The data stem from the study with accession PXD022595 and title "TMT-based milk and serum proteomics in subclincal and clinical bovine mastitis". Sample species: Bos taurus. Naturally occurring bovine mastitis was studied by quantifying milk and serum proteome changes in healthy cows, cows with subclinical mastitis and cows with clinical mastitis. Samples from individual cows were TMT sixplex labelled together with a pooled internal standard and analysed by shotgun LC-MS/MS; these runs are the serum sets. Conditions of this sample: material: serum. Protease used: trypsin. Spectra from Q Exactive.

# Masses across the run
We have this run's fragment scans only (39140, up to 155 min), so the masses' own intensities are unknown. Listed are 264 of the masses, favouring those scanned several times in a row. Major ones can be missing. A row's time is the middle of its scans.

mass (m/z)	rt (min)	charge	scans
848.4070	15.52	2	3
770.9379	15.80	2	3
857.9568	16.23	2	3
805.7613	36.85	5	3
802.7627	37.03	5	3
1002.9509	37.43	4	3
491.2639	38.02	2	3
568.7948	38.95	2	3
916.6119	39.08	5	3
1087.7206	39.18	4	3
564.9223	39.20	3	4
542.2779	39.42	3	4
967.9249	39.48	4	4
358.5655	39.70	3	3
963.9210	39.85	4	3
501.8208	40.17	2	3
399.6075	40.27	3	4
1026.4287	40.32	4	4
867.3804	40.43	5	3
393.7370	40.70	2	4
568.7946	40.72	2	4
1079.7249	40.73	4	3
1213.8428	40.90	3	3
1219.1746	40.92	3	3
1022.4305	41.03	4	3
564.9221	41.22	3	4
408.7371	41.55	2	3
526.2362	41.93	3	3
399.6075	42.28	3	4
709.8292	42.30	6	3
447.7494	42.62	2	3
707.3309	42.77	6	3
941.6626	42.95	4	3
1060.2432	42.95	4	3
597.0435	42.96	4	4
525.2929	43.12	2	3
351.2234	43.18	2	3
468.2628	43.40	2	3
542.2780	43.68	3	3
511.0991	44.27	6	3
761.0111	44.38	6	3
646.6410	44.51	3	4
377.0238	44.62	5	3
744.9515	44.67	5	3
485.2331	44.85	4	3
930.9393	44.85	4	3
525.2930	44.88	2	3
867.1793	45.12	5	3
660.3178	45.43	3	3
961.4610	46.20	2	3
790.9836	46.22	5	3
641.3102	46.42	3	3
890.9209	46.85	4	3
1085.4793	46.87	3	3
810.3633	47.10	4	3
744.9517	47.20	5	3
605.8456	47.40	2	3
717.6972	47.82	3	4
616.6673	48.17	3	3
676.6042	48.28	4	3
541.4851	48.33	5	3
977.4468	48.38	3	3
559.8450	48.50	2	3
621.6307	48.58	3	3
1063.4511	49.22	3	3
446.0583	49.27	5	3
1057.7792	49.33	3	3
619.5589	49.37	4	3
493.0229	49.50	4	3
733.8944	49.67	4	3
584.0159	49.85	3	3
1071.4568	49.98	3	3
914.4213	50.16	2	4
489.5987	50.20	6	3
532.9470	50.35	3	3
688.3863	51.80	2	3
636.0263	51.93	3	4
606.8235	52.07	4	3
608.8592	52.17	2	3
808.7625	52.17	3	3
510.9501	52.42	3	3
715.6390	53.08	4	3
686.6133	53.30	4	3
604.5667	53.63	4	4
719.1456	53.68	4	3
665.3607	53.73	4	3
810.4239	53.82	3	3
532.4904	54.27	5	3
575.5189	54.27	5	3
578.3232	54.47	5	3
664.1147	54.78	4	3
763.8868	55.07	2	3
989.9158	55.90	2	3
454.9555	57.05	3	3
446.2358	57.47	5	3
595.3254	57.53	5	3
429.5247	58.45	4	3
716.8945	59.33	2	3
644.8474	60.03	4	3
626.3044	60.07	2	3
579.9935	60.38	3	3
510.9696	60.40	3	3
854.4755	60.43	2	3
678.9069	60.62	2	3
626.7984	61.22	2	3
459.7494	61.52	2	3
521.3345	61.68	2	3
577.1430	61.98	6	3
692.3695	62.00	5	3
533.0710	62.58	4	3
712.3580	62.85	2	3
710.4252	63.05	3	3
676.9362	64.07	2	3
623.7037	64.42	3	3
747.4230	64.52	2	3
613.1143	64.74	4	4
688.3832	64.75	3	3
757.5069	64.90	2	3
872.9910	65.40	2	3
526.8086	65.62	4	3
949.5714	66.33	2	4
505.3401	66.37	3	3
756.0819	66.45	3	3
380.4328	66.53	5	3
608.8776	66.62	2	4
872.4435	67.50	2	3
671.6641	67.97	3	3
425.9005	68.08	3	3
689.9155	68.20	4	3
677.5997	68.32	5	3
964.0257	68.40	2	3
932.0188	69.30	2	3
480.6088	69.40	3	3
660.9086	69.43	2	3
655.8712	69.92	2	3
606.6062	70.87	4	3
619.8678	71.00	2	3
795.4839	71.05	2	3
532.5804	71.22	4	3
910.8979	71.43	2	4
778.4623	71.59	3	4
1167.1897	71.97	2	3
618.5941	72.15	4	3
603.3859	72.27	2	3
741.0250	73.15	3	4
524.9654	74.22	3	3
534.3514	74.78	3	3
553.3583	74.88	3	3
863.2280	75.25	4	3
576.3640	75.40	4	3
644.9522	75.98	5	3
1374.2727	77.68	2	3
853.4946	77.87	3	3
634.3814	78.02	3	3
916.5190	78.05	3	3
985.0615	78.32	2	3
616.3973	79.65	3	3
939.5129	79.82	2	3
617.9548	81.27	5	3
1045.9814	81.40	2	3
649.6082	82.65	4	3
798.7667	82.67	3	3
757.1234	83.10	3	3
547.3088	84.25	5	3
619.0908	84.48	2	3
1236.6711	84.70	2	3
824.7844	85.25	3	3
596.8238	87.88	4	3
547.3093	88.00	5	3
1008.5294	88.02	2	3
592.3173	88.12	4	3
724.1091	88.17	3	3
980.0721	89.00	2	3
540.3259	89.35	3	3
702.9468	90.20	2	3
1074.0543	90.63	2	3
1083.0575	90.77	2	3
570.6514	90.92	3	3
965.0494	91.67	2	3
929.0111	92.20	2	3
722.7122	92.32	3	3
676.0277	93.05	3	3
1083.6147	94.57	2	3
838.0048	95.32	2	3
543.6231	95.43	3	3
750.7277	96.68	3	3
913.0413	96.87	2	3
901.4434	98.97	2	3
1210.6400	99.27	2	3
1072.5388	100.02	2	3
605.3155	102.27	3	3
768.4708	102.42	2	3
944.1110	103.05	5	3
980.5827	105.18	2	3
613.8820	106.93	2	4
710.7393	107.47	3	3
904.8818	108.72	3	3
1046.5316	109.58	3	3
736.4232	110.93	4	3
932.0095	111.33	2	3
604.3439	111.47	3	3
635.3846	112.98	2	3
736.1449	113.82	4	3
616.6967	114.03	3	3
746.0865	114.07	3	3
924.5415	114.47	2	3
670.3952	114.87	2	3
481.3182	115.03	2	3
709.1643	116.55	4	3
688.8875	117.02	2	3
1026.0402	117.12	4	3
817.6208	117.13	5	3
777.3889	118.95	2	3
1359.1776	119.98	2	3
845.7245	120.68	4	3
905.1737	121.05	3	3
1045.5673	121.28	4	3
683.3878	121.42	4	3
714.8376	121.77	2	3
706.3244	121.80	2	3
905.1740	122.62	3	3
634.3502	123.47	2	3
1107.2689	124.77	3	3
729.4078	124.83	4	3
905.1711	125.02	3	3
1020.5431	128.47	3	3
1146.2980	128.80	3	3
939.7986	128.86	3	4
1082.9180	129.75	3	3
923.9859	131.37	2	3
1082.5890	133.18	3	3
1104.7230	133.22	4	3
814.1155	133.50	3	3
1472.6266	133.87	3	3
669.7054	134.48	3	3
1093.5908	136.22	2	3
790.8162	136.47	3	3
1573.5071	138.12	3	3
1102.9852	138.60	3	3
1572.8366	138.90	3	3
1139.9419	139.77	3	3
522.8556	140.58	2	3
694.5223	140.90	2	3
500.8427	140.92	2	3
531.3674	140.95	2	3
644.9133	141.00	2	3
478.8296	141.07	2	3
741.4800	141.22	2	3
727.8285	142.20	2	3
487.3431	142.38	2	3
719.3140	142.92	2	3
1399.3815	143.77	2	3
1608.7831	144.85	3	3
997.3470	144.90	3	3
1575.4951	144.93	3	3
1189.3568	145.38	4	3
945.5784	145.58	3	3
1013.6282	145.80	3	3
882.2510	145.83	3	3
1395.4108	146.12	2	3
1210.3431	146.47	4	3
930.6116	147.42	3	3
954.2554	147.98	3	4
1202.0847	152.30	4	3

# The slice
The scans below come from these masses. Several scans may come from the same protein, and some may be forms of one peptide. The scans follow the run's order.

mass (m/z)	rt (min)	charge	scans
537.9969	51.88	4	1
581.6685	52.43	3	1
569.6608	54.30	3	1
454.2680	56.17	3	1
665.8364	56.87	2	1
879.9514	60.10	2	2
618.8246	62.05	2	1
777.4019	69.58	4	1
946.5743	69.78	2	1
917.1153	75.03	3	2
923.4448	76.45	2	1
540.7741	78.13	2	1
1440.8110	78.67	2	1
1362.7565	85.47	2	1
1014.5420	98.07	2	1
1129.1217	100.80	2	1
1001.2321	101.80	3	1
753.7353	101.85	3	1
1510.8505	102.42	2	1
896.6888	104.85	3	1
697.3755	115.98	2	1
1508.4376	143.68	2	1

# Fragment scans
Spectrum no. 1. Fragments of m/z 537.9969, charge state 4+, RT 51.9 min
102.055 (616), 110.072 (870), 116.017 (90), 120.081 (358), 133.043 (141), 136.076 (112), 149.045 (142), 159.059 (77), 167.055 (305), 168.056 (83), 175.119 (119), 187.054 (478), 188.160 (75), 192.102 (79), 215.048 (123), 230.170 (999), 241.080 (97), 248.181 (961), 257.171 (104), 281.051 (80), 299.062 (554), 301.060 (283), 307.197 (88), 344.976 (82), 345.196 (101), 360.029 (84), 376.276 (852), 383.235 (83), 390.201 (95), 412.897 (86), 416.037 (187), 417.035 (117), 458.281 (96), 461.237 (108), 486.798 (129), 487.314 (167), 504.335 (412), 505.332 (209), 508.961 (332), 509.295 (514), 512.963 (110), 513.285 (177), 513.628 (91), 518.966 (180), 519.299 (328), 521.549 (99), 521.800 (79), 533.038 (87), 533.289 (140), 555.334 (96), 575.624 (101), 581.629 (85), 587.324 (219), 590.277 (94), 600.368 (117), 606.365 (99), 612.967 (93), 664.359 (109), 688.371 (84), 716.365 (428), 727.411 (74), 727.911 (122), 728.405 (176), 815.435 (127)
Fragment assignments: no assignments
Assignment: no reliable match

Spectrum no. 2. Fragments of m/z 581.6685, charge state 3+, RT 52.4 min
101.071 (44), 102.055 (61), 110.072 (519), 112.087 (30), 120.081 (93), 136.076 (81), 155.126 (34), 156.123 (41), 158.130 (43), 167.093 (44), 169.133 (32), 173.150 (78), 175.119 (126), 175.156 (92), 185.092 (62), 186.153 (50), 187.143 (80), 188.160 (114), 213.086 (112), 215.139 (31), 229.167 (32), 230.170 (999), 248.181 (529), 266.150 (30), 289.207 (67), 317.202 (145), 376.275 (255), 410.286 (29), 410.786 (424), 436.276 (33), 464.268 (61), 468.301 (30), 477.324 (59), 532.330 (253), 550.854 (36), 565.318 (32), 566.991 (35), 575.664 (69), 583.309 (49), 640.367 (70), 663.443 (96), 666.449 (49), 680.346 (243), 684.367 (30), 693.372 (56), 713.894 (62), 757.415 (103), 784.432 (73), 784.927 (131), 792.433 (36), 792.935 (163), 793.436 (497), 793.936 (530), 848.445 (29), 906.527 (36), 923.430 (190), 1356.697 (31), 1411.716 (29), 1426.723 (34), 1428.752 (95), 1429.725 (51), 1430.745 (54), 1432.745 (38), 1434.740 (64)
Fragment assignments: 376.275 y1 +K[TMT6plex]; 410.786 y3++ +SK[TMT6plex]; 468.301 y4++ +D; 532.330 y5++ +Q; 640.367 y7++ +TD; 713.894 y8++ +F; 317.202 b1 +[TMT6plex]-S; 464.268 b2 +F; 565.318 b3 +T; 680.346 b4 +D; 923.430 b6 +QD; 684.367 b8++ +SK[TMT6plex]; 289.207 a1; 436.276 a2; 575.664 prec-H2O+++; 101.071 Imm-Q; 120.081 Imm-F; 230.170 whole tag
Assignment: [TMT6plex]-SFTDQDSK[TMT6plex]K[TMT6plex], confident, 99%

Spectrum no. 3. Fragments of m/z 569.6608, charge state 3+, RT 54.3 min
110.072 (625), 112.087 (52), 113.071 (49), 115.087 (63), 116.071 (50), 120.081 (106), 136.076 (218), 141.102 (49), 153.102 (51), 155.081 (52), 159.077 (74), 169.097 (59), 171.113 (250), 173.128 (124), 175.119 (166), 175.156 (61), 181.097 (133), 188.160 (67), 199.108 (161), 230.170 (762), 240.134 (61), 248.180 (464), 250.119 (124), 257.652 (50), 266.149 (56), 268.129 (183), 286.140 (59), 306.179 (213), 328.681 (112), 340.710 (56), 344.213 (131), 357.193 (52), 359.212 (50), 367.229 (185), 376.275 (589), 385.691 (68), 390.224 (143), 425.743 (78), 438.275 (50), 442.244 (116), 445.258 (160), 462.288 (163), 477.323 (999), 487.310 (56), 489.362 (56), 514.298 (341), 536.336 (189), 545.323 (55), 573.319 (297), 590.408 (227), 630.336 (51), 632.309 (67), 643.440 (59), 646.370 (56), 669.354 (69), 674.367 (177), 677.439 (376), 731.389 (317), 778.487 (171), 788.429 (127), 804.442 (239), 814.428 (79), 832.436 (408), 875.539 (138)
Fragment assignments: 376.275 y1 +K[TMT6plex]; 477.323 y2 +T; 590.408 y3 +I; 677.439 y4 +S; 778.487 y5 +T; 875.539 y6 +P; 438.275 y6++; 344.213 b1 +[TMT6plex]-N; 445.258 b2 +T; 573.319 b3 +Q; 674.367 b4 +T; 731.389 b5 +G; 832.436 b6 +T; 814.428 b6-H2O; 545.323 a3; 646.370 a4; 804.442 a6; 268.129 internal PTS-H2O; 286.140 internal PTS; 230.170 whole tag
Assignment: [TMT6plex]-NTQTGTPTSITK[TMT6plex], confident, 99%

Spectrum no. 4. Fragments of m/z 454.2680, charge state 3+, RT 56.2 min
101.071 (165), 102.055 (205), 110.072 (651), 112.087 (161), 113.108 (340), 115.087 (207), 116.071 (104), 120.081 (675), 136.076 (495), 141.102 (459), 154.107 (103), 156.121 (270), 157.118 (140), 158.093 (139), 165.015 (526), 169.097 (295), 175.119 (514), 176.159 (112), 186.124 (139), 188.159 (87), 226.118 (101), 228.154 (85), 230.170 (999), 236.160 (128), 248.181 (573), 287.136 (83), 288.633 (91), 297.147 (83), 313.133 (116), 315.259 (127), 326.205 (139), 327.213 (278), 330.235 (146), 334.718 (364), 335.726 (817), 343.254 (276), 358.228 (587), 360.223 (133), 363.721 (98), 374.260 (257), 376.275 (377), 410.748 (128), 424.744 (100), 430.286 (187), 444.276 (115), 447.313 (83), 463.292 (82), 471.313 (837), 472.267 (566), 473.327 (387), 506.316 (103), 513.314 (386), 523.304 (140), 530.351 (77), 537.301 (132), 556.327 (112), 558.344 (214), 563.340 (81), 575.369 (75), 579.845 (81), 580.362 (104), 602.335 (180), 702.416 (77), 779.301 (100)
Fragment assignments: 175.119 y1 +R; 513.314 y4 +PQL; 343.254 b1 +[TMT6plex]-L; 506.316 b2 +Y; 563.340 b3 +G; 360.223 b4++ +R; 424.744 b5++ +E; 537.301 b7++ +PQ; 158.093 y1-NH3; 702.416 b4-NH3; 315.259 a1; 101.071 Imm-Q; 102.055 Imm-E; 112.087 Imm-R-NH3; 136.076 Imm-Y; 230.170 whole tag
Assignment: [TMT6plex]-LYGREPQLR, confident, 99%

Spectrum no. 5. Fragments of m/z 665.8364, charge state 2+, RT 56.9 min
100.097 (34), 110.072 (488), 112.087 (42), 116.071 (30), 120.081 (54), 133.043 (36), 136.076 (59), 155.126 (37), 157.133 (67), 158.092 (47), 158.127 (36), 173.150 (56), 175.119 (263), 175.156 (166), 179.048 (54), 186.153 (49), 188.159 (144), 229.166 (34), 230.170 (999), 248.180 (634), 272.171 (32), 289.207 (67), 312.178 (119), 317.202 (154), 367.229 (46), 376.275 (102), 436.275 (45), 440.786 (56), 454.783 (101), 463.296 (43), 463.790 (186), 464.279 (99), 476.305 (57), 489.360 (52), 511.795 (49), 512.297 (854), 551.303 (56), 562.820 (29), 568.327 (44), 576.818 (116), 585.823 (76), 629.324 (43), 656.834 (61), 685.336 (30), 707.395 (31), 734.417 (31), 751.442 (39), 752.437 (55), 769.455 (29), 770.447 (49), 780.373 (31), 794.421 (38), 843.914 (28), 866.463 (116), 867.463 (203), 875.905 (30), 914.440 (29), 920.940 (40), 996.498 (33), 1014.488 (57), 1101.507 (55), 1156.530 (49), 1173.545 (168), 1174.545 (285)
Fragment assignments: 179.048 y1 +C[Carbamidomethyl]; 780.373 y4 +K[TMT6plex]N[Deamidated]E; 317.202 b1 +[TMT6plex]-S; 551.303 b3 +FS; 454.783 b4++ +K[TMT6plex]; 512.297 b5++ +N[Deamidated]; 576.818 b6++ +E; 289.207 a1; 436.275 a2; 656.834 prec-H2O++; 707.395 internal FSK[TMT6plex]N[Deamidated]; 120.081 Imm-F; 133.043 Imm-C(cam); 230.170 whole tag
Assignment: [TMT6plex]-SFSK[TMT6plex]N[Deamidated]EC[Carbamidomethyl], confident, 98%

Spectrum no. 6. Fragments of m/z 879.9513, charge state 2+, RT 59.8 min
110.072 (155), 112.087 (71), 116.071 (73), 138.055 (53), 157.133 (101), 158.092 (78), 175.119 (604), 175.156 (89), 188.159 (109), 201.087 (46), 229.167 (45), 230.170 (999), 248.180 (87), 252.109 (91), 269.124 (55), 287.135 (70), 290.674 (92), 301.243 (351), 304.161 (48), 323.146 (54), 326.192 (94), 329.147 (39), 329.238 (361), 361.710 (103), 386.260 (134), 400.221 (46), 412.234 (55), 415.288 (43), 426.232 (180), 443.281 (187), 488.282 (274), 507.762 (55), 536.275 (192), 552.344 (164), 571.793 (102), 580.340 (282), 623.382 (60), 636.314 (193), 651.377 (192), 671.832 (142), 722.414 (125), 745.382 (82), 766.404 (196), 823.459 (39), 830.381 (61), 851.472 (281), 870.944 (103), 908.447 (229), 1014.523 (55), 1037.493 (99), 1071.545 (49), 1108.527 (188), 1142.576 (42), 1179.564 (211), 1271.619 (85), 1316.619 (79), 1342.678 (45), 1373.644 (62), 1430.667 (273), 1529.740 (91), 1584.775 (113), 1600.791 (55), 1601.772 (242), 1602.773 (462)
Fragment assignments: 175.119 y1 +R; 304.161 y2 +E; 488.282 y4 +AL; 745.382 y7 +GAE; 908.447 y8 +Y; 1037.493 y9 +E; 1108.527 y10 +A; 1179.564 y11 +A; 1316.619 y12 +H; 1373.644 y13 +G; 1430.667 y14 +G; 329.238 b1 +[TMT6plex]-V; 386.260 b2 +G; 443.281 b3 +G; 580.340 b4 +H; 651.377 b5 +A; 722.414 b6 +A; 426.232 b7++ +E; 1014.523 b8 +Y; 507.762 b8++; 1071.545 b9 +G; 536.275 b9++; 1142.576 b10 +A; 571.793 b10++; 1271.619 b11 +E; 636.314 b11++; 671.832 b12++ +A; 1584.775 b14 +LE; 158.092 y1-NH3; 287.135 y2-NH3; 400.221 y3-NH3; 301.243 a1; 415.288 a3; 552.344 a4; 623.382 a5; 870.944 prec-H2O++; 201.087 internal AE; 252.109 internal GGH; 323.146 internal GGHA; 329.147 internal GAEA; 110.072 Imm-H; 112.087 Imm-R-NH3; 230.170 whole tag
Assignment: [TMT6plex]-VGGHAAEYGAEALER, confident, 99%

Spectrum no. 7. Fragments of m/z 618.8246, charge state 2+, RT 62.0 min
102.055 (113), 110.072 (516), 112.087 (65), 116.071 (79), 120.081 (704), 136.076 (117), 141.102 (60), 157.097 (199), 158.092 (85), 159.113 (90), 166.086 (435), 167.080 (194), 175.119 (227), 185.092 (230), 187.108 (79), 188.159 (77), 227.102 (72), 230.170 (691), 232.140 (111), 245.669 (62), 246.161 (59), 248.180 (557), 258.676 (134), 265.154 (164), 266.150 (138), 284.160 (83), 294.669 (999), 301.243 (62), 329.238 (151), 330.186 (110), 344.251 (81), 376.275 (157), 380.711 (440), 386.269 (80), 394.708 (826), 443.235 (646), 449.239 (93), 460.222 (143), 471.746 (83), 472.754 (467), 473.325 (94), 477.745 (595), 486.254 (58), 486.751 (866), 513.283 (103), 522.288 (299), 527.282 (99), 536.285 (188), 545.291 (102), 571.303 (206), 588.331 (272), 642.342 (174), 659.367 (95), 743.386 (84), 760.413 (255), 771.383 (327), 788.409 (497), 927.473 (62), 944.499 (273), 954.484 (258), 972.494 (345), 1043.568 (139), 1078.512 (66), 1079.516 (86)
Fragment assignments: 166.086 y1 +F; 265.154 y2 +V; 449.239 y4 +PS; 386.269 b1 +[TMT6plex]-R; 588.331 b3 +SD; 659.367 b4 +A; 330.186 b4++; 788.409 b5 +E; 394.708 b5++; 443.235 b6++ +P; 972.494 b7 +S; 486.751 b7++; 536.285 b8++ +V; 571.303 b3-NH3; 642.342 b4-NH3; 771.383 b5-NH3; 954.484 b7-H2O; 477.745 b7-H2O++; 527.282 b8-H2O++; 760.413 a5; 944.499 a7; 157.097 internal PS-CO; 159.113 internal SV-CO; 167.080 internal PS-H2O; 185.092 internal PS; 187.108 internal SV; 227.102 internal EP; 266.150 internal PSV-H2O; 284.160 internal PSV; 102.055 Imm-E; 112.087 Imm-R-NH3; 120.081 Imm-F; 230.170 whole tag
Assignment: [TMT6plex]-RSDAEPSVF, confident, 99%

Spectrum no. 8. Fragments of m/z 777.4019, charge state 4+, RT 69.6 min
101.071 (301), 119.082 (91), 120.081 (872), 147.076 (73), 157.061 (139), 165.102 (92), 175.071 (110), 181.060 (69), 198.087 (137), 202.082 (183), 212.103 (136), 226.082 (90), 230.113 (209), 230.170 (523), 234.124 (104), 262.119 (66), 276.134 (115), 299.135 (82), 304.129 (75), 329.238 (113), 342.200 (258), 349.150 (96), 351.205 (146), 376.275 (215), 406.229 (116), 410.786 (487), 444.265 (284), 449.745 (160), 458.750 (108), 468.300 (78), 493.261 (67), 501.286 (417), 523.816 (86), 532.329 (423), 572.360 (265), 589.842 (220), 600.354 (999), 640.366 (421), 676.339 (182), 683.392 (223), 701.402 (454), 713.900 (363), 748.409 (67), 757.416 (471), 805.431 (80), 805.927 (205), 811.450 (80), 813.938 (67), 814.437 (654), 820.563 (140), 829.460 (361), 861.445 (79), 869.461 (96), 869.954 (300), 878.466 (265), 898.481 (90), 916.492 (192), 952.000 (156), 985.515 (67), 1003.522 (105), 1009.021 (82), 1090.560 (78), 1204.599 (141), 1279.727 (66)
Against scan 2, the neutral mass is about 1363.59 Da heavier. Shared peaks include scan 2's y1, y3++, y4++, y5++, y7++ and y8++.
Fragment assignments: 376.275 y1 +K[TMT6plex]; 820.563 y3 +SK[TMT6plex]; 410.786 y3++; 468.300 y4++ +D; 532.329 y5++ +Q; 589.842 y6++ +D; 1279.727 y7 +T; 640.366 y7++; 713.900 y8++ +F; 757.416 y9++ +S; 814.437 y10++ +N; 878.466 y11++ +Q; 952.000 y12++ +F; 1009.021 y13++ +N; 329.238 b1 +[TMT6plex]-V; 444.265 b2 +D; 501.286 b3 +G; 600.354 b4 +V; 701.402 b5 +T; 829.460 b6 +Q; 916.492 b7 +S; 1003.522 b8 +S; 1090.560 b9 +S; 1204.599 b10 +N; 523.816 y5-NH3++; 748.409 y9-H2O++; 805.431 y10-H2O++; 805.927 y10-NH3++; 869.461 y11-H2O++; 869.954 y11-NH3++; 683.392 b5-H2O; 811.450 b6-H2O; 898.481 b7-H2O; 985.515 b8-H2O; 572.360 a4; 147.076 internal SS-CO; 157.061 internal SS-H2O; 175.071 internal SS; 202.082 internal SN; 212.103 internal TQ-H2O; 230.113 internal TQ; 234.124 internal NF-CO; 262.119 internal NF; 276.134 internal FQ; 349.150 internal SNF; 101.071 Imm-Q; 120.081 Imm-F; 230.170 whole tag
Assignment: [TMT6plex]-VDGVTQSSSNFQNSFTDQDSK[TMT6plex]K[TMT6plex], confident, 99%

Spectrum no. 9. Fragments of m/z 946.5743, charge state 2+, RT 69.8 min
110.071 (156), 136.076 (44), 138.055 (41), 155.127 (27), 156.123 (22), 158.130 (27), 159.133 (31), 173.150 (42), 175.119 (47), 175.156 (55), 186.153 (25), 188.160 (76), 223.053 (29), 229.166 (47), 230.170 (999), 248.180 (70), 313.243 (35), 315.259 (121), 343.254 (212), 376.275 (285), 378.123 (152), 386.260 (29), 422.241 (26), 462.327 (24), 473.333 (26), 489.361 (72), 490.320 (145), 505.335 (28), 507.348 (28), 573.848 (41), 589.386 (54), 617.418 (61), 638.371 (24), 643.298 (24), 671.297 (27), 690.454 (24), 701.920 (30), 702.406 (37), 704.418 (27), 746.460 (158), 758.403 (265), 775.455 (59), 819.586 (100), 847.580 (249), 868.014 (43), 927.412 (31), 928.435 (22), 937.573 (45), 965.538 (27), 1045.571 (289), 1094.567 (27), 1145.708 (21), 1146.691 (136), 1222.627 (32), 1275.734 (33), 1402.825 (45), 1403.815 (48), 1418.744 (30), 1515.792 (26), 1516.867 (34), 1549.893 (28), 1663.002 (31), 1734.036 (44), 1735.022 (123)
Fragment assignments: 376.275 y1 +K[TMT6plex]; 489.361 y2 +L; 617.418 y3 +Q; 746.460 y4 +E; 1045.571 y7 +PSD; 1402.825 y8 +K[TMT6plex]; 701.920 y8++; 1549.893 y9 +F; 775.455 y9++; 343.254 b1 +[TMT6plex]-L; 490.320 b2 +F; 847.580 b3 +K[TMT6plex]; 1146.691 b6 +PSD; 573.848 b6++; 1275.734 b7 +E; 638.371 b7++; 702.406 b8++ +Q; 1516.867 b9 +L; 422.241 y5-H2O++; 315.259 a1; 462.327 a2; 819.586 a3; 937.573 prec-H2O++; 505.335 internal FK[TMT6plex]; 230.170 whole tag
Assignment: [TMT6plex]-LFK[TMT6plex]PSDEQLK[TMT6plex], confident, 99%

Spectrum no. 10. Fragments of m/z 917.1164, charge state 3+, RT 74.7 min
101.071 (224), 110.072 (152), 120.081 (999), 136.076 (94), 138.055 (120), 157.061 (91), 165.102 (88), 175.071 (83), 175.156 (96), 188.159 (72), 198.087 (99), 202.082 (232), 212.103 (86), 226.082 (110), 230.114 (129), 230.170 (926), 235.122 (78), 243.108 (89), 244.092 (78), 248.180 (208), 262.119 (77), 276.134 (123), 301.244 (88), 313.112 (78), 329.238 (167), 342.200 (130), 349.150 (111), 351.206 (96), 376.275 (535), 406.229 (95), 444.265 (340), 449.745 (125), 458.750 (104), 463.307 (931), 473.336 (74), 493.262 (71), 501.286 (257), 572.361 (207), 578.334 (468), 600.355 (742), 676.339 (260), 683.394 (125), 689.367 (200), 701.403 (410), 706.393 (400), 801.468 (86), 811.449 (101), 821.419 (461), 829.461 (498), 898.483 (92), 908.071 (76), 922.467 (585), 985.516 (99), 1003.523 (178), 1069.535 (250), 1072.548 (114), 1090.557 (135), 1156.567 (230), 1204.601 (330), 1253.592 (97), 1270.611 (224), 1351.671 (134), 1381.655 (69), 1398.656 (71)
Against scan 8, the neutral mass is about 357.25 Da lighter. Shared peaks include scan 8's b3, b4, b5, b6, b8, b9, b10 and y1. Moved by the same mass: that scan's y3 to 463.307 (y2 here), y7 to 922.467 (y6 here).
Fragment assignments: 376.275 y1 +K[TMT6plex]; 463.307 y2 +S; 578.334 y3 +D; 706.393 y4 +Q; 821.419 y5 +D; 922.467 y6 +T; 1069.535 y7 +F; 1156.567 y8 +S; 1270.611 y9 +N; 329.238 b1 +[TMT6plex]-V; 444.265 b2 +D; 501.286 b3 +G; 600.355 b4 +V; 701.403 b5 +T; 829.461 b6 +Q; 1003.523 b8 +SS; 1090.557 b9 +S; 1204.601 b10 +N; 1351.671 b11 +F; 689.367 y4-NH3; 1253.592 y9-NH3; 683.394 b5-H2O; 811.449 b6-H2O; 898.483 b7-H2O; 985.516 b8-H2O; 1072.548 b9-H2O; 301.244 a1; 572.361 a4; 801.468 a6; 157.061 internal SS-H2O; 175.071 internal SS; 202.082 internal SN; 212.103 internal TQ-H2O; 230.114 internal TQ; 243.108 internal QN; 244.092 internal DQ; 262.119 internal NF; 276.134 internal FQ; 349.150 internal SNF; 101.071 Imm-Q; 120.081 Imm-F; 230.170 whole tag
Assignment: [TMT6plex]-VDGVTQSSSNFQNSFTDQDSK[TMT6plex], confident, 99%

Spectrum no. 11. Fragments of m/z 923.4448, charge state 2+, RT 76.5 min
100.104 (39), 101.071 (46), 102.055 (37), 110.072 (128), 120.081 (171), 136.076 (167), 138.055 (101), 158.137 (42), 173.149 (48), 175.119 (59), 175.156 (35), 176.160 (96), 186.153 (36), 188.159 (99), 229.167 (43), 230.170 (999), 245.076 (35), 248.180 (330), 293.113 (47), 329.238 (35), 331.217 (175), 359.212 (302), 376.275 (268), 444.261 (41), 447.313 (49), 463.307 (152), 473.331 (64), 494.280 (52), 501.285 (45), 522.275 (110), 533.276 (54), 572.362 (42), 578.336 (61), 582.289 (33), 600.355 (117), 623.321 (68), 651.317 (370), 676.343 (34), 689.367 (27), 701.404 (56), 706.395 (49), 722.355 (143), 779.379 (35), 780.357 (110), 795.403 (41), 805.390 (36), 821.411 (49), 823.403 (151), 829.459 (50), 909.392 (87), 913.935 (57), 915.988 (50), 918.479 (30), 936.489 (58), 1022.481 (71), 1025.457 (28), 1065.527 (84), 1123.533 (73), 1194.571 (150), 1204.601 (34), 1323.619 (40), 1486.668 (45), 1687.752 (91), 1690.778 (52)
Relative to scan 10, the neutral mass is about 903.45 Da lighter. The peaks in common include scan 10's b1, b2, b3, b4, b5, b6 and b10.
Fragment assignments: 329.238 b1 +[TMT6plex]-V; 444.261 b2 +D; 501.285 b3 +G; 600.355 b4 +V; 701.404 b5 +T; 829.459 b6 +Q; 1204.601 b10; 572.362 a4; 101.071 Imm-Q; 120.081 Imm-F; 230.170 whole tag
Assignment: [TMT6plex]-VDGVTQSSSNFQNSF, likely, 80%

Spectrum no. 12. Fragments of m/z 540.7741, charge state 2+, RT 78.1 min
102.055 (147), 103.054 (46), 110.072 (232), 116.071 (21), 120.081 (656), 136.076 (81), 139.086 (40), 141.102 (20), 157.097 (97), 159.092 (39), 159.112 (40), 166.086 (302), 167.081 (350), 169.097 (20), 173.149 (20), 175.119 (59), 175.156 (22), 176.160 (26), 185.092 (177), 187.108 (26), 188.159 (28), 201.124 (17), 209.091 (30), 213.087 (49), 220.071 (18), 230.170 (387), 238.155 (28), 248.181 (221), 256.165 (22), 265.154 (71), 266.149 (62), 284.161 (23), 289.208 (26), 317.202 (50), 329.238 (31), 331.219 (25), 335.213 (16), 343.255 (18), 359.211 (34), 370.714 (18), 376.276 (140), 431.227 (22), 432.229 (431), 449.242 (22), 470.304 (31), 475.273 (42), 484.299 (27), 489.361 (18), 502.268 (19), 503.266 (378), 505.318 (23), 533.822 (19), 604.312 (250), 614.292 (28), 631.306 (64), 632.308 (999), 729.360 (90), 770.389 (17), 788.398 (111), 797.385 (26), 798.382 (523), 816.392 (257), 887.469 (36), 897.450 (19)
Relative to scan 7, the neutral mass is about 156.10 Da lighter. The peaks in common include scan 7's y1, y2 and y4. Shifted by that mass: that scan's b3 to 432.229 (b2 here), b4 to 503.266 (b3 here), b5 to 632.308 (b4 here), b7 to 816.392 (b6 here).
Fragment assignments: 166.086 y1 +F; 265.154 y2 +V; 449.242 y4 +PS; 317.202 b1 +[TMT6plex]-S; 432.229 b2 +D; 503.266 b3 +A; 632.308 b4 +E; 729.360 b5 +P; 816.392 b6 +S; 431.227 y4-H2O; 631.306 y6-H2O; 614.292 b4-H2O; 798.382 b6-H2O; 897.450 b7-H2O; 289.208 a1; 475.273 a3; 604.312 a4; 788.398 a6; 157.097 internal PS-CO; 159.112 internal SV-CO; 167.081 internal PS-H2O; 169.097 internal SV-H2O; 185.092 internal PS; 187.108 internal SV; 266.149 internal PSV-H2O; 284.161 internal PSV; 102.055 Imm-E; 120.081 Imm-F; 230.170 whole tag
Assignment: [TMT6plex]-SDAEPSVF, confident, 99%

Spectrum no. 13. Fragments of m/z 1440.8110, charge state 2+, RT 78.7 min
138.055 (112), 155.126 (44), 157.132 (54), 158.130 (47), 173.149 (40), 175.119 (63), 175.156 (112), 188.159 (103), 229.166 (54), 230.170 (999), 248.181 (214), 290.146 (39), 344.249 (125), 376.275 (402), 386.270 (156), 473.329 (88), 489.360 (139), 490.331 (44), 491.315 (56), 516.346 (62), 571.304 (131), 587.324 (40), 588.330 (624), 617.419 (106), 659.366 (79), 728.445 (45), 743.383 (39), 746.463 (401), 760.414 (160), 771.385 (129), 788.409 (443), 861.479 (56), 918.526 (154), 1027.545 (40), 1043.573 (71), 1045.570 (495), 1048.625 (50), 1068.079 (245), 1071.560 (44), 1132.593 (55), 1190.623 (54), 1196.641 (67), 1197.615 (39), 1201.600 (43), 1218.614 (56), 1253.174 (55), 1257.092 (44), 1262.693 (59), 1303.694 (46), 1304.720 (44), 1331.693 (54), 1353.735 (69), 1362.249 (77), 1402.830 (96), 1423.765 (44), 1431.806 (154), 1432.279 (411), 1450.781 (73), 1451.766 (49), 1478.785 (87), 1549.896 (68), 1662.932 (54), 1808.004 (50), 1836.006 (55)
Against scan 9, the neutral mass is about 988.47 Da heavier. The peaks in common include that scan's y1, y2, y3, y4, y7, y8 and y9. Moved by the same mass, divided by the ion's charge: scan 9's b2 to 1478.785 (b11 here), b6++ to 1068.079 (b15++ here), b7++ to 1132.593 (b16++ here), b8++ to 1196.641 (b17++ here).
Fragment assignments: 376.275 y1 +K[TMT6plex]; 489.360 y2 +L; 617.419 y3 +Q; 746.463 y4 +E; 861.479 y5 +D; 1045.570 y7 +PS; 1402.830 y8 +K[TMT6plex]; 1549.896 y9 +F; 386.270 b1 +[TMT6plex]-R; 588.330 b3 +SD; 659.366 b4 +A; 788.409 b5 +E; 1071.560 b8 +PSV; 1218.614 b9 +F; 1331.693 b10 +L; 1478.785 b11 +F; 918.526 b12++ +K[TMT6plex]; 1068.079 b15++ +PSD; 1132.593 b16++ +E; 1196.641 b17++ +Q; 1253.174 b18++ +L; 728.445 y4-H2O; 1027.545 y7-H2O; 571.304 b3-NH3; 771.385 b5-NH3; 1201.600 b9-NH3; 760.414 a5; 1043.573 a8; 1450.781 a11; 1431.806 prec-H2O++; 1432.279 prec-NH3++; 230.170 whole tag
Assignment: [TMT6plex]-RSDAEPSVFLFK[TMT6plex]PSDEQLK[TMT6plex], confident, 99%

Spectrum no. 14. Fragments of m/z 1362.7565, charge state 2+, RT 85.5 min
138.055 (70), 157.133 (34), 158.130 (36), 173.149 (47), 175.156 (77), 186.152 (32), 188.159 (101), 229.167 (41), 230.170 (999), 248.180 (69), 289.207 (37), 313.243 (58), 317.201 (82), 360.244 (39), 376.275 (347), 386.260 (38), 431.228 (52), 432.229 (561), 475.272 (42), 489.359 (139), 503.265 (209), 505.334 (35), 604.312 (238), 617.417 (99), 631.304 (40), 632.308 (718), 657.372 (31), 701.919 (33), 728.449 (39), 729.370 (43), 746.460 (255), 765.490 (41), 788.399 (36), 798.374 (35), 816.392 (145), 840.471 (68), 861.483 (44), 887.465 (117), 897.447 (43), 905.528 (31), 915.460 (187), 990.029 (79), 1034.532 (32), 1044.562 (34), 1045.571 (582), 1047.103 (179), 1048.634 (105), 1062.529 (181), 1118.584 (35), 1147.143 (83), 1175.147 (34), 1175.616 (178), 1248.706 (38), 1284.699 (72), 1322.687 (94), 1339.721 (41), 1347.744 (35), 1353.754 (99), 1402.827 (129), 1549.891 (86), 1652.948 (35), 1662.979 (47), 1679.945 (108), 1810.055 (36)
Relative to scan 13, this peptide measures about 156.11 Da lighter. Shared peaks include scan 13's y1, y2, y3, y4, y5, y7, y8 and y9. Moved by the same mass: that scan's b3 to 432.229 (b2 here), b4 to 503.265 (b3 here), b5 to 632.308 (b4 here), b8 to 915.460 (b7 here), b9 to 1062.529 (b8 here).
Fragment assignments: 376.275 y1 +K[TMT6plex]; 489.359 y2 +L; 617.417 y3 +Q; 746.460 y4 +E; 861.483 y5 +D; 1045.571 y7 +PS; 1402.827 y8 +K[TMT6plex]; 1549.891 y9 +F; 1662.979 y10 +L; 1810.055 y11 +F; 905.528 y11++; 1047.103 y14++ +PSV; 1147.143 y16++ +AE; 317.201 b1 +[TMT6plex]-S; 432.229 b2 +D; 503.265 b3 +A; 632.308 b4 +E; 816.392 b6 +PS; 915.460 b7 +V; 1062.529 b8 +F; 1175.616 b9 +L; 1322.687 b10 +F; 1679.945 b11 +K[TMT6plex]; 840.471 b11++; 990.029 b14++ +PSD; 1118.584 b16++ +EQ; 728.449 y4-H2O; 798.374 b6-H2O; 897.447 b7-H2O; 289.207 a1; 475.272 a3; 604.312 a4; 788.399 a6; 887.465 a7; 1034.532 a8; 1353.754 prec-H2O++; 431.228 internal PSVF; 505.334 internal FK[TMT6plex]; 657.372 internal K[TMT6plex]PSD; 765.490 internal FLFK[TMT6plex]; 230.170 whole tag
Assignment: [TMT6plex]-SDAEPSVFLFK[TMT6plex]PSDEQLK[TMT6plex], confident, 99%

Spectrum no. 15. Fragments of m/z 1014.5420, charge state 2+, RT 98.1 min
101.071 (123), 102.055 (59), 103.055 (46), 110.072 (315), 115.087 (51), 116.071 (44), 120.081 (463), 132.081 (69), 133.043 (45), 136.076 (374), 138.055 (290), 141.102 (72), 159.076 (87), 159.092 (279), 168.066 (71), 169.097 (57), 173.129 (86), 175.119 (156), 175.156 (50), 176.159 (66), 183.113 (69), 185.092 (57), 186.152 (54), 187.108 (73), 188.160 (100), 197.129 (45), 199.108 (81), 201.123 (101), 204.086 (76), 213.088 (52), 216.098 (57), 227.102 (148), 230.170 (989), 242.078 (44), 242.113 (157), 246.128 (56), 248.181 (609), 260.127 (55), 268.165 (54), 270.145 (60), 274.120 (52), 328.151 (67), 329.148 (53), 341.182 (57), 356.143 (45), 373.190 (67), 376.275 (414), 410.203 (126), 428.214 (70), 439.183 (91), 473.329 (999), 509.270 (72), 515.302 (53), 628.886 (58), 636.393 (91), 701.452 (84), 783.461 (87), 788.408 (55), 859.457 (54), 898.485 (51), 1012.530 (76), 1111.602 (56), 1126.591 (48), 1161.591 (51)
Fragment assignments: 376.275 y1 +K[TMT6plex]; 473.329 y2 +P; 636.393 y3 +Y; 783.461 y4 +F; 898.485 y5 +D; 1012.530 y6 +N; 1111.602 y7 +V; 159.076 b2 +TG; 260.127 b3 +T; 242.113 b3-H2O; 341.182 b4-H2O; 428.214 b5-H2O; 329.148 internal VND; 373.190 internal VC[Carbamidomethyl]L; 120.081 Imm-F; 133.043 Imm-C(cam); 136.076 Imm-Y; 230.170 whole tag
Assignment: TGTVSVVC[Carbamidomethyl]LVNDFYPK[TMT6plex], confident, 99%

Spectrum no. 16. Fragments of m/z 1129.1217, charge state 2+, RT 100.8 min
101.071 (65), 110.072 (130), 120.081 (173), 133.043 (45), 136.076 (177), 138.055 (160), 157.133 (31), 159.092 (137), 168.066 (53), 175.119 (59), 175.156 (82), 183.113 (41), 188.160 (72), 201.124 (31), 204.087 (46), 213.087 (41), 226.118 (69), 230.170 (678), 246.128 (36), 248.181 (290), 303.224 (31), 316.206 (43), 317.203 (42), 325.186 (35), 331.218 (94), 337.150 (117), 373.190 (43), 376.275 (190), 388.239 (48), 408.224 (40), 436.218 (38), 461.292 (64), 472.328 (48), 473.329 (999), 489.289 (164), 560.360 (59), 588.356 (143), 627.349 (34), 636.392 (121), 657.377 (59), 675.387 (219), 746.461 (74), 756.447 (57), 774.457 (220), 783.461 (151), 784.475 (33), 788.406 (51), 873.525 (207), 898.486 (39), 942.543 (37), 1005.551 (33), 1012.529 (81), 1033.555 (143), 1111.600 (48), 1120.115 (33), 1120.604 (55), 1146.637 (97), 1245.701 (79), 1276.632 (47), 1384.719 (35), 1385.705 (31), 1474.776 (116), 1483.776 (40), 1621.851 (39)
Against scan 15, the neutral mass is about 229.16 Da heavier. Recurring here: scan 15's y1, y2, y3, y4, y5, y6 and y7. Shifted by that mass: that scan's b2 to 388.239, b3 to 489.289.
Fragment assignments: 376.275 y1 +K[TMT6plex]; 473.329 y2 +P; 636.392 y3 +Y; 783.461 y4 +F; 898.486 y5 +D; 1012.529 y6 +N; 1111.600 y7 +V; 1384.719 y9 +C[Carbamidomethyl]L; 1483.776 y10 +V; 331.218 b1 +[TMT6plex]-T; 388.239 b2 +G; 489.289 b3 +T; 588.356 b4 +V; 675.387 b5 +S; 774.457 b6 +V; 873.525 b7 +V; 1033.555 b8 +C[Carbamidomethyl]; 1146.637 b9 +L; 1245.701 b10 +V; 1474.776 b12 +ND; 1621.851 b13 +F; 657.377 b5-H2O; 756.447 b6-H2O; 303.224 a1; 461.292 a3; 560.360 a4; 746.461 a6; 1120.115 prec-H2O++; 1120.604 prec-NH3++; 183.113 internal TV-H2O; 201.124 internal TV; 373.190 internal VC[Carbamidomethyl]L; 120.081 Imm-F; 133.043 Imm-C(cam); 136.076 Imm-Y; 230.170 whole tag
Assignment: [TMT6plex]-TGTVSVVC[Carbamidomethyl]LVNDFYPK[TMT6plex], confident, 99%

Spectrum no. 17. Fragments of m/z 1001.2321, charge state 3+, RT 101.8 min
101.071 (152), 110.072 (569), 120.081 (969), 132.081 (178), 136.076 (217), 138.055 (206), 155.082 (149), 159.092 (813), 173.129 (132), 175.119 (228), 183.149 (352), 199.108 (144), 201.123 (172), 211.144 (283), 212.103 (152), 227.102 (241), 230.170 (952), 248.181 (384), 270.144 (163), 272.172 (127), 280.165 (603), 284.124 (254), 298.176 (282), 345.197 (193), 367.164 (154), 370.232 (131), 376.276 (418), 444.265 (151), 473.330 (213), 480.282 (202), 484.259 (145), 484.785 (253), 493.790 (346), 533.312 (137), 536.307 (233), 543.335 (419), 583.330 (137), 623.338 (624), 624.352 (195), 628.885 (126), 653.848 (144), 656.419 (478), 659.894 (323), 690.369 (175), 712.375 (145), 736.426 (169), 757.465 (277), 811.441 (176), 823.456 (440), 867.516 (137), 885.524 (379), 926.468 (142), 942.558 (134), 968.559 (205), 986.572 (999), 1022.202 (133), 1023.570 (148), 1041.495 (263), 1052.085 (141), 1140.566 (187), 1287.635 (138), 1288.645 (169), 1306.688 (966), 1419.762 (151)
Fragment assignments: 376.276 y1 +K[TMT6plex]; 536.307 y2 +C[Carbamidomethyl]; 623.338 y3 +S; 736.426 y4 +I; 823.456 y5 +S; 1023.570 y7 +TV; 1306.688 y10 +PGE; 653.848 y10++; 1419.762 y11 +I; 345.197 b1 +[TMT6plex]-D; 444.265 b2 +V; 543.335 b3 +V; 656.419 b4 +L; 757.465 b5 +T; 885.524 b6 +Q; 986.572 b7 +T; 867.516 b6-H2O; 968.559 b7-H2O; 280.165 internal PLS-H2O; 284.124 internal PGE; 298.176 internal PLS; 101.071 Imm-Q; 230.170 whole tag
Assignment: [TMT6plex]-DVVLTQTPLSLSVIPGETVSISC[Carbamidomethyl]K[TMT6plex], confident, 99%

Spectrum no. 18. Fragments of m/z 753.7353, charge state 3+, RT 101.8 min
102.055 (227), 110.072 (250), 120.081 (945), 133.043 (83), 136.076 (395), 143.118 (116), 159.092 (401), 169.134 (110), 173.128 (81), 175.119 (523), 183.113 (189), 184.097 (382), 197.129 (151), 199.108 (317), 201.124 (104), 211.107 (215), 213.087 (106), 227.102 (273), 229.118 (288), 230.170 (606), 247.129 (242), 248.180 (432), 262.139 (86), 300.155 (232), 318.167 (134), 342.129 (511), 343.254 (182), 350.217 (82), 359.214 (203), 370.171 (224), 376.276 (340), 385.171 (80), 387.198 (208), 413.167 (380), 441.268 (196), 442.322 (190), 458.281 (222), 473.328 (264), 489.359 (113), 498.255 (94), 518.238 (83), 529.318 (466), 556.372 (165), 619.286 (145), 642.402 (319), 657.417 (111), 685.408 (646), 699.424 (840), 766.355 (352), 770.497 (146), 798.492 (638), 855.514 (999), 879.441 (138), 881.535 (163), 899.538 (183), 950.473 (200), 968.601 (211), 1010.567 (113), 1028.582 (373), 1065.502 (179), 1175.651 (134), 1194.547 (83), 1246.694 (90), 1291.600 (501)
Fragment assignments: 175.119 y1 +R; 387.198 y3 +PD; 518.238 y4 +M; 619.286 y5 +T; 766.355 y6 +F; 879.441 y7 +I; 950.473 y8 +A; 1065.502 y9 +D; 1194.547 y10 +E; 1291.600 y11 +P; 359.214 b1 +[TMT6plex]-E; 458.281 b2 +V; 529.318 b3 +A; 642.402 b4 +L; 699.424 b5 +G; 798.492 b6 +V; 855.514 b7 +G; 968.601 b8 +I; 370.171 y3-NH3; 770.497 a6; 199.108 internal PE-CO; 213.087 internal PD; 227.102 internal PE; 300.155 internal DAI; 342.129 internal PED; 413.167 internal PEDA; 102.055 Imm-E; 120.081 Imm-F; 230.170 whole tag
Assignment: [TMT6plex]-EVALGVGIPEDAIFTMPDR, confident, 99%

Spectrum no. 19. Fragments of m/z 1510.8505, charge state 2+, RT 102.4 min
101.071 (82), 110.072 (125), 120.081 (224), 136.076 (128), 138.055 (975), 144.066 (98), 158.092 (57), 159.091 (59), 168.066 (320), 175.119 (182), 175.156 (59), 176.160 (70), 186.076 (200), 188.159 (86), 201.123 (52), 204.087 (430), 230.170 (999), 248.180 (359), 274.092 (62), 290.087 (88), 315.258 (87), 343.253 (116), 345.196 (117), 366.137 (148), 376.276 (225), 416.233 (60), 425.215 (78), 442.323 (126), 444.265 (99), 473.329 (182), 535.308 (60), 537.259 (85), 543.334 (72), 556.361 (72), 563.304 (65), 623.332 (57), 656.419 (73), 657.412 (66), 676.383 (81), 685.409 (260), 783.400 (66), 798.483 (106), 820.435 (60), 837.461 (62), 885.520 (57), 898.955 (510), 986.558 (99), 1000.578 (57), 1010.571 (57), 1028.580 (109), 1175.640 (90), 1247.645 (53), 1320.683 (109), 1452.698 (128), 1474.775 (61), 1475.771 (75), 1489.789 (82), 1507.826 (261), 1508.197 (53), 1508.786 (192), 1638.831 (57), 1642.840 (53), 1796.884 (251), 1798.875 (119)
Fragment assignments: 376.276 y1 +K[TMT6plex]; 623.332 y3 +SC[Carbamidomethyl]; 345.196 b1 +[TMT6plex]-D; 444.265 b2 +V; 543.334 b3 +V; 656.419 b4 +L; 885.520 b6 +TQ; 986.558 b7 +T; 101.071 Imm-Q; 230.170 whole tag
Assignment: [TMT6plex]-DVVLTQTPLSLSIIPGEMASISC[Carbamidomethyl]K[TMT6plex] selected as M+3, possible, 55%

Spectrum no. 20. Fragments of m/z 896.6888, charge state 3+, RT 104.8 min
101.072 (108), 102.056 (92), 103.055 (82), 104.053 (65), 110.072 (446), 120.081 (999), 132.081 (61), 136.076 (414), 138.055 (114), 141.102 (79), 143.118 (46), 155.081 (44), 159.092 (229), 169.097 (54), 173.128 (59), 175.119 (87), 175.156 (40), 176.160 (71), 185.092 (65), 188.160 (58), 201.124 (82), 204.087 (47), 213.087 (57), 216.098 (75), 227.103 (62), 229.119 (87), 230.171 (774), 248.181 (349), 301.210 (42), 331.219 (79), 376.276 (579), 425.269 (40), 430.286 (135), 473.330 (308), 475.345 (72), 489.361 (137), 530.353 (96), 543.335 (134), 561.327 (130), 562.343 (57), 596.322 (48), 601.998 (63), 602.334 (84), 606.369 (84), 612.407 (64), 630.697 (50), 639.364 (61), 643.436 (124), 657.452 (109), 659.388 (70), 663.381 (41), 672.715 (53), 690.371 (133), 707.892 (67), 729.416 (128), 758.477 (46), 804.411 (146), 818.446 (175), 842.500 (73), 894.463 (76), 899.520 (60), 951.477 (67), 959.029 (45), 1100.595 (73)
Fragment assignments: no assignments
Assignment: unknown

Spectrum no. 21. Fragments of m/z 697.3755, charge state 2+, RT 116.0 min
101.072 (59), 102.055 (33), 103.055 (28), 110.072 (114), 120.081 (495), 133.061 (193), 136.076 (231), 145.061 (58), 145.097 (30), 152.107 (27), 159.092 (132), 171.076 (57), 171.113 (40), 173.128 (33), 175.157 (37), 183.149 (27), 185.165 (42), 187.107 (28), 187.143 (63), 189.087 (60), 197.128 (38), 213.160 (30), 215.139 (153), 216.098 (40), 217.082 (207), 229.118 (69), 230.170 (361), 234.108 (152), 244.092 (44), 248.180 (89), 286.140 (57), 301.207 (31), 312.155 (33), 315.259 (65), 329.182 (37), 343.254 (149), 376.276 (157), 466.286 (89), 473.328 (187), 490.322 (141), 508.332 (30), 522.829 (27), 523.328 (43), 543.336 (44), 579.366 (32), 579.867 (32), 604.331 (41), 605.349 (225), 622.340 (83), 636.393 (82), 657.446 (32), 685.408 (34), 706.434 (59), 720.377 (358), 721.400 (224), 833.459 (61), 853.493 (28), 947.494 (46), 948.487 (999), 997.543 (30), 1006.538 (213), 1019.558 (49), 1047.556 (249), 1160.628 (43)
Fragment assignments: no assignments
Assignment: none found

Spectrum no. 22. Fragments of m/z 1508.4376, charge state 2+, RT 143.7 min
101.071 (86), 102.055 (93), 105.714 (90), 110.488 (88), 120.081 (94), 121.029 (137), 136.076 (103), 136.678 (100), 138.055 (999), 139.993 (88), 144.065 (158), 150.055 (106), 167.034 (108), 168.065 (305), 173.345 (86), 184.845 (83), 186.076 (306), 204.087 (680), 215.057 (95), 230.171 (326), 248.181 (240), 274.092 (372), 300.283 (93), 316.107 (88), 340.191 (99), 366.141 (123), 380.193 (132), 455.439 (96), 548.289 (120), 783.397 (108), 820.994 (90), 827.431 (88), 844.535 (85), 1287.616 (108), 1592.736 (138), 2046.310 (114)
Fragment assignments: no assignments
Assignment: unidentified

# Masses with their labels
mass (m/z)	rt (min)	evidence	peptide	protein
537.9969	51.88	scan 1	no label	-
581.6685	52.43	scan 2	[TMT6plex]-SFTDQDSK[TMT6plex]K[TMT6plex]	IGK
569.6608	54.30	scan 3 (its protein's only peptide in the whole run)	[TMT6plex]-NTQTGTPTSITK[TMT6plex]	F11 (rests on one peptide)
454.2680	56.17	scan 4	[TMT6plex]-LYGREPQLR	AMBP
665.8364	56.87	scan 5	[TMT6plex]-SFSK[TMT6plex]N[Deamidated]EC[Carbamidomethyl]	IGK
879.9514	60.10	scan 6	[TMT6plex]-VGGHAAEYGAEALER	HBA (or a close relative)
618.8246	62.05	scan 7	[TMT6plex]-RSDAEPSVF	IGK
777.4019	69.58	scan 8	[TMT6plex]-VDGVTQSSSNFQNSFTDQDSK[TMT6plex]K[TMT6plex]	IGK
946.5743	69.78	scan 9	[TMT6plex]-LFK[TMT6plex]PSDEQLK[TMT6plex]	IGK
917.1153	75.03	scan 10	[TMT6plex]-VDGVTQSSSNFQNSFTDQDSK[TMT6plex]	IGK
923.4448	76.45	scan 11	[TMT6plex]-VDGVTQSSSNFQNSF (uncertain)	IGK, if the peptide is right
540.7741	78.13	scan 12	[TMT6plex]-SDAEPSVF	IGK
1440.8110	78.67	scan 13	[TMT6plex]-RSDAEPSVFLFK[TMT6plex]PSDEQLK[TMT6plex]	IGK
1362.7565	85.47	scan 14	[TMT6plex]-SDAEPSVFLFK[TMT6plex]PSDEQLK[TMT6plex]	IGK
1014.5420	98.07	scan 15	TGTVSVVC[Carbamidomethyl]LVNDFYPK[TMT6plex]	IGK
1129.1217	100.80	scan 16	[TMT6plex]-TGTVSVVC[Carbamidomethyl]LVNDFYPK[TMT6plex]	IGK
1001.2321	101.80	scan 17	[TMT6plex]-DVVLTQTPLSLSVIPGETVSISC[Carbamidomethyl]K[TMT6plex]	IGK
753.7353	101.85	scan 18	[TMT6plex]-EVALGVGIPEDAIFTMPDR	AMBP
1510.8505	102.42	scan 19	[TMT6plex]-DVVLTQTPLSLSIIPGEMASISC[Carbamidomethyl]K[TMT6plex] selected as M+3 (uncertain)	a variant or close relative of IGK, if the peptide is right
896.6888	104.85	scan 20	no label	-
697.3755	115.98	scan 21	no label	-
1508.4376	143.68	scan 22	no label	-

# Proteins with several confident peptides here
- Scans 2, 5, 7, 8, 9, 10, 12, 13, 14, 15, 16 and 17: 11 peptides of IGK protein (IGK, B0JYP6). These scans cover residues 21-44, 133-167, 175-196 and 234-240 of its 240 residues. Scans 11 and 19 may belong here too.
- Scans 4 and 18: 2 peptides of Protein AMBP (AMBP, P00978). These scans cover residues 150-158 and 167-185 of its 352 residues.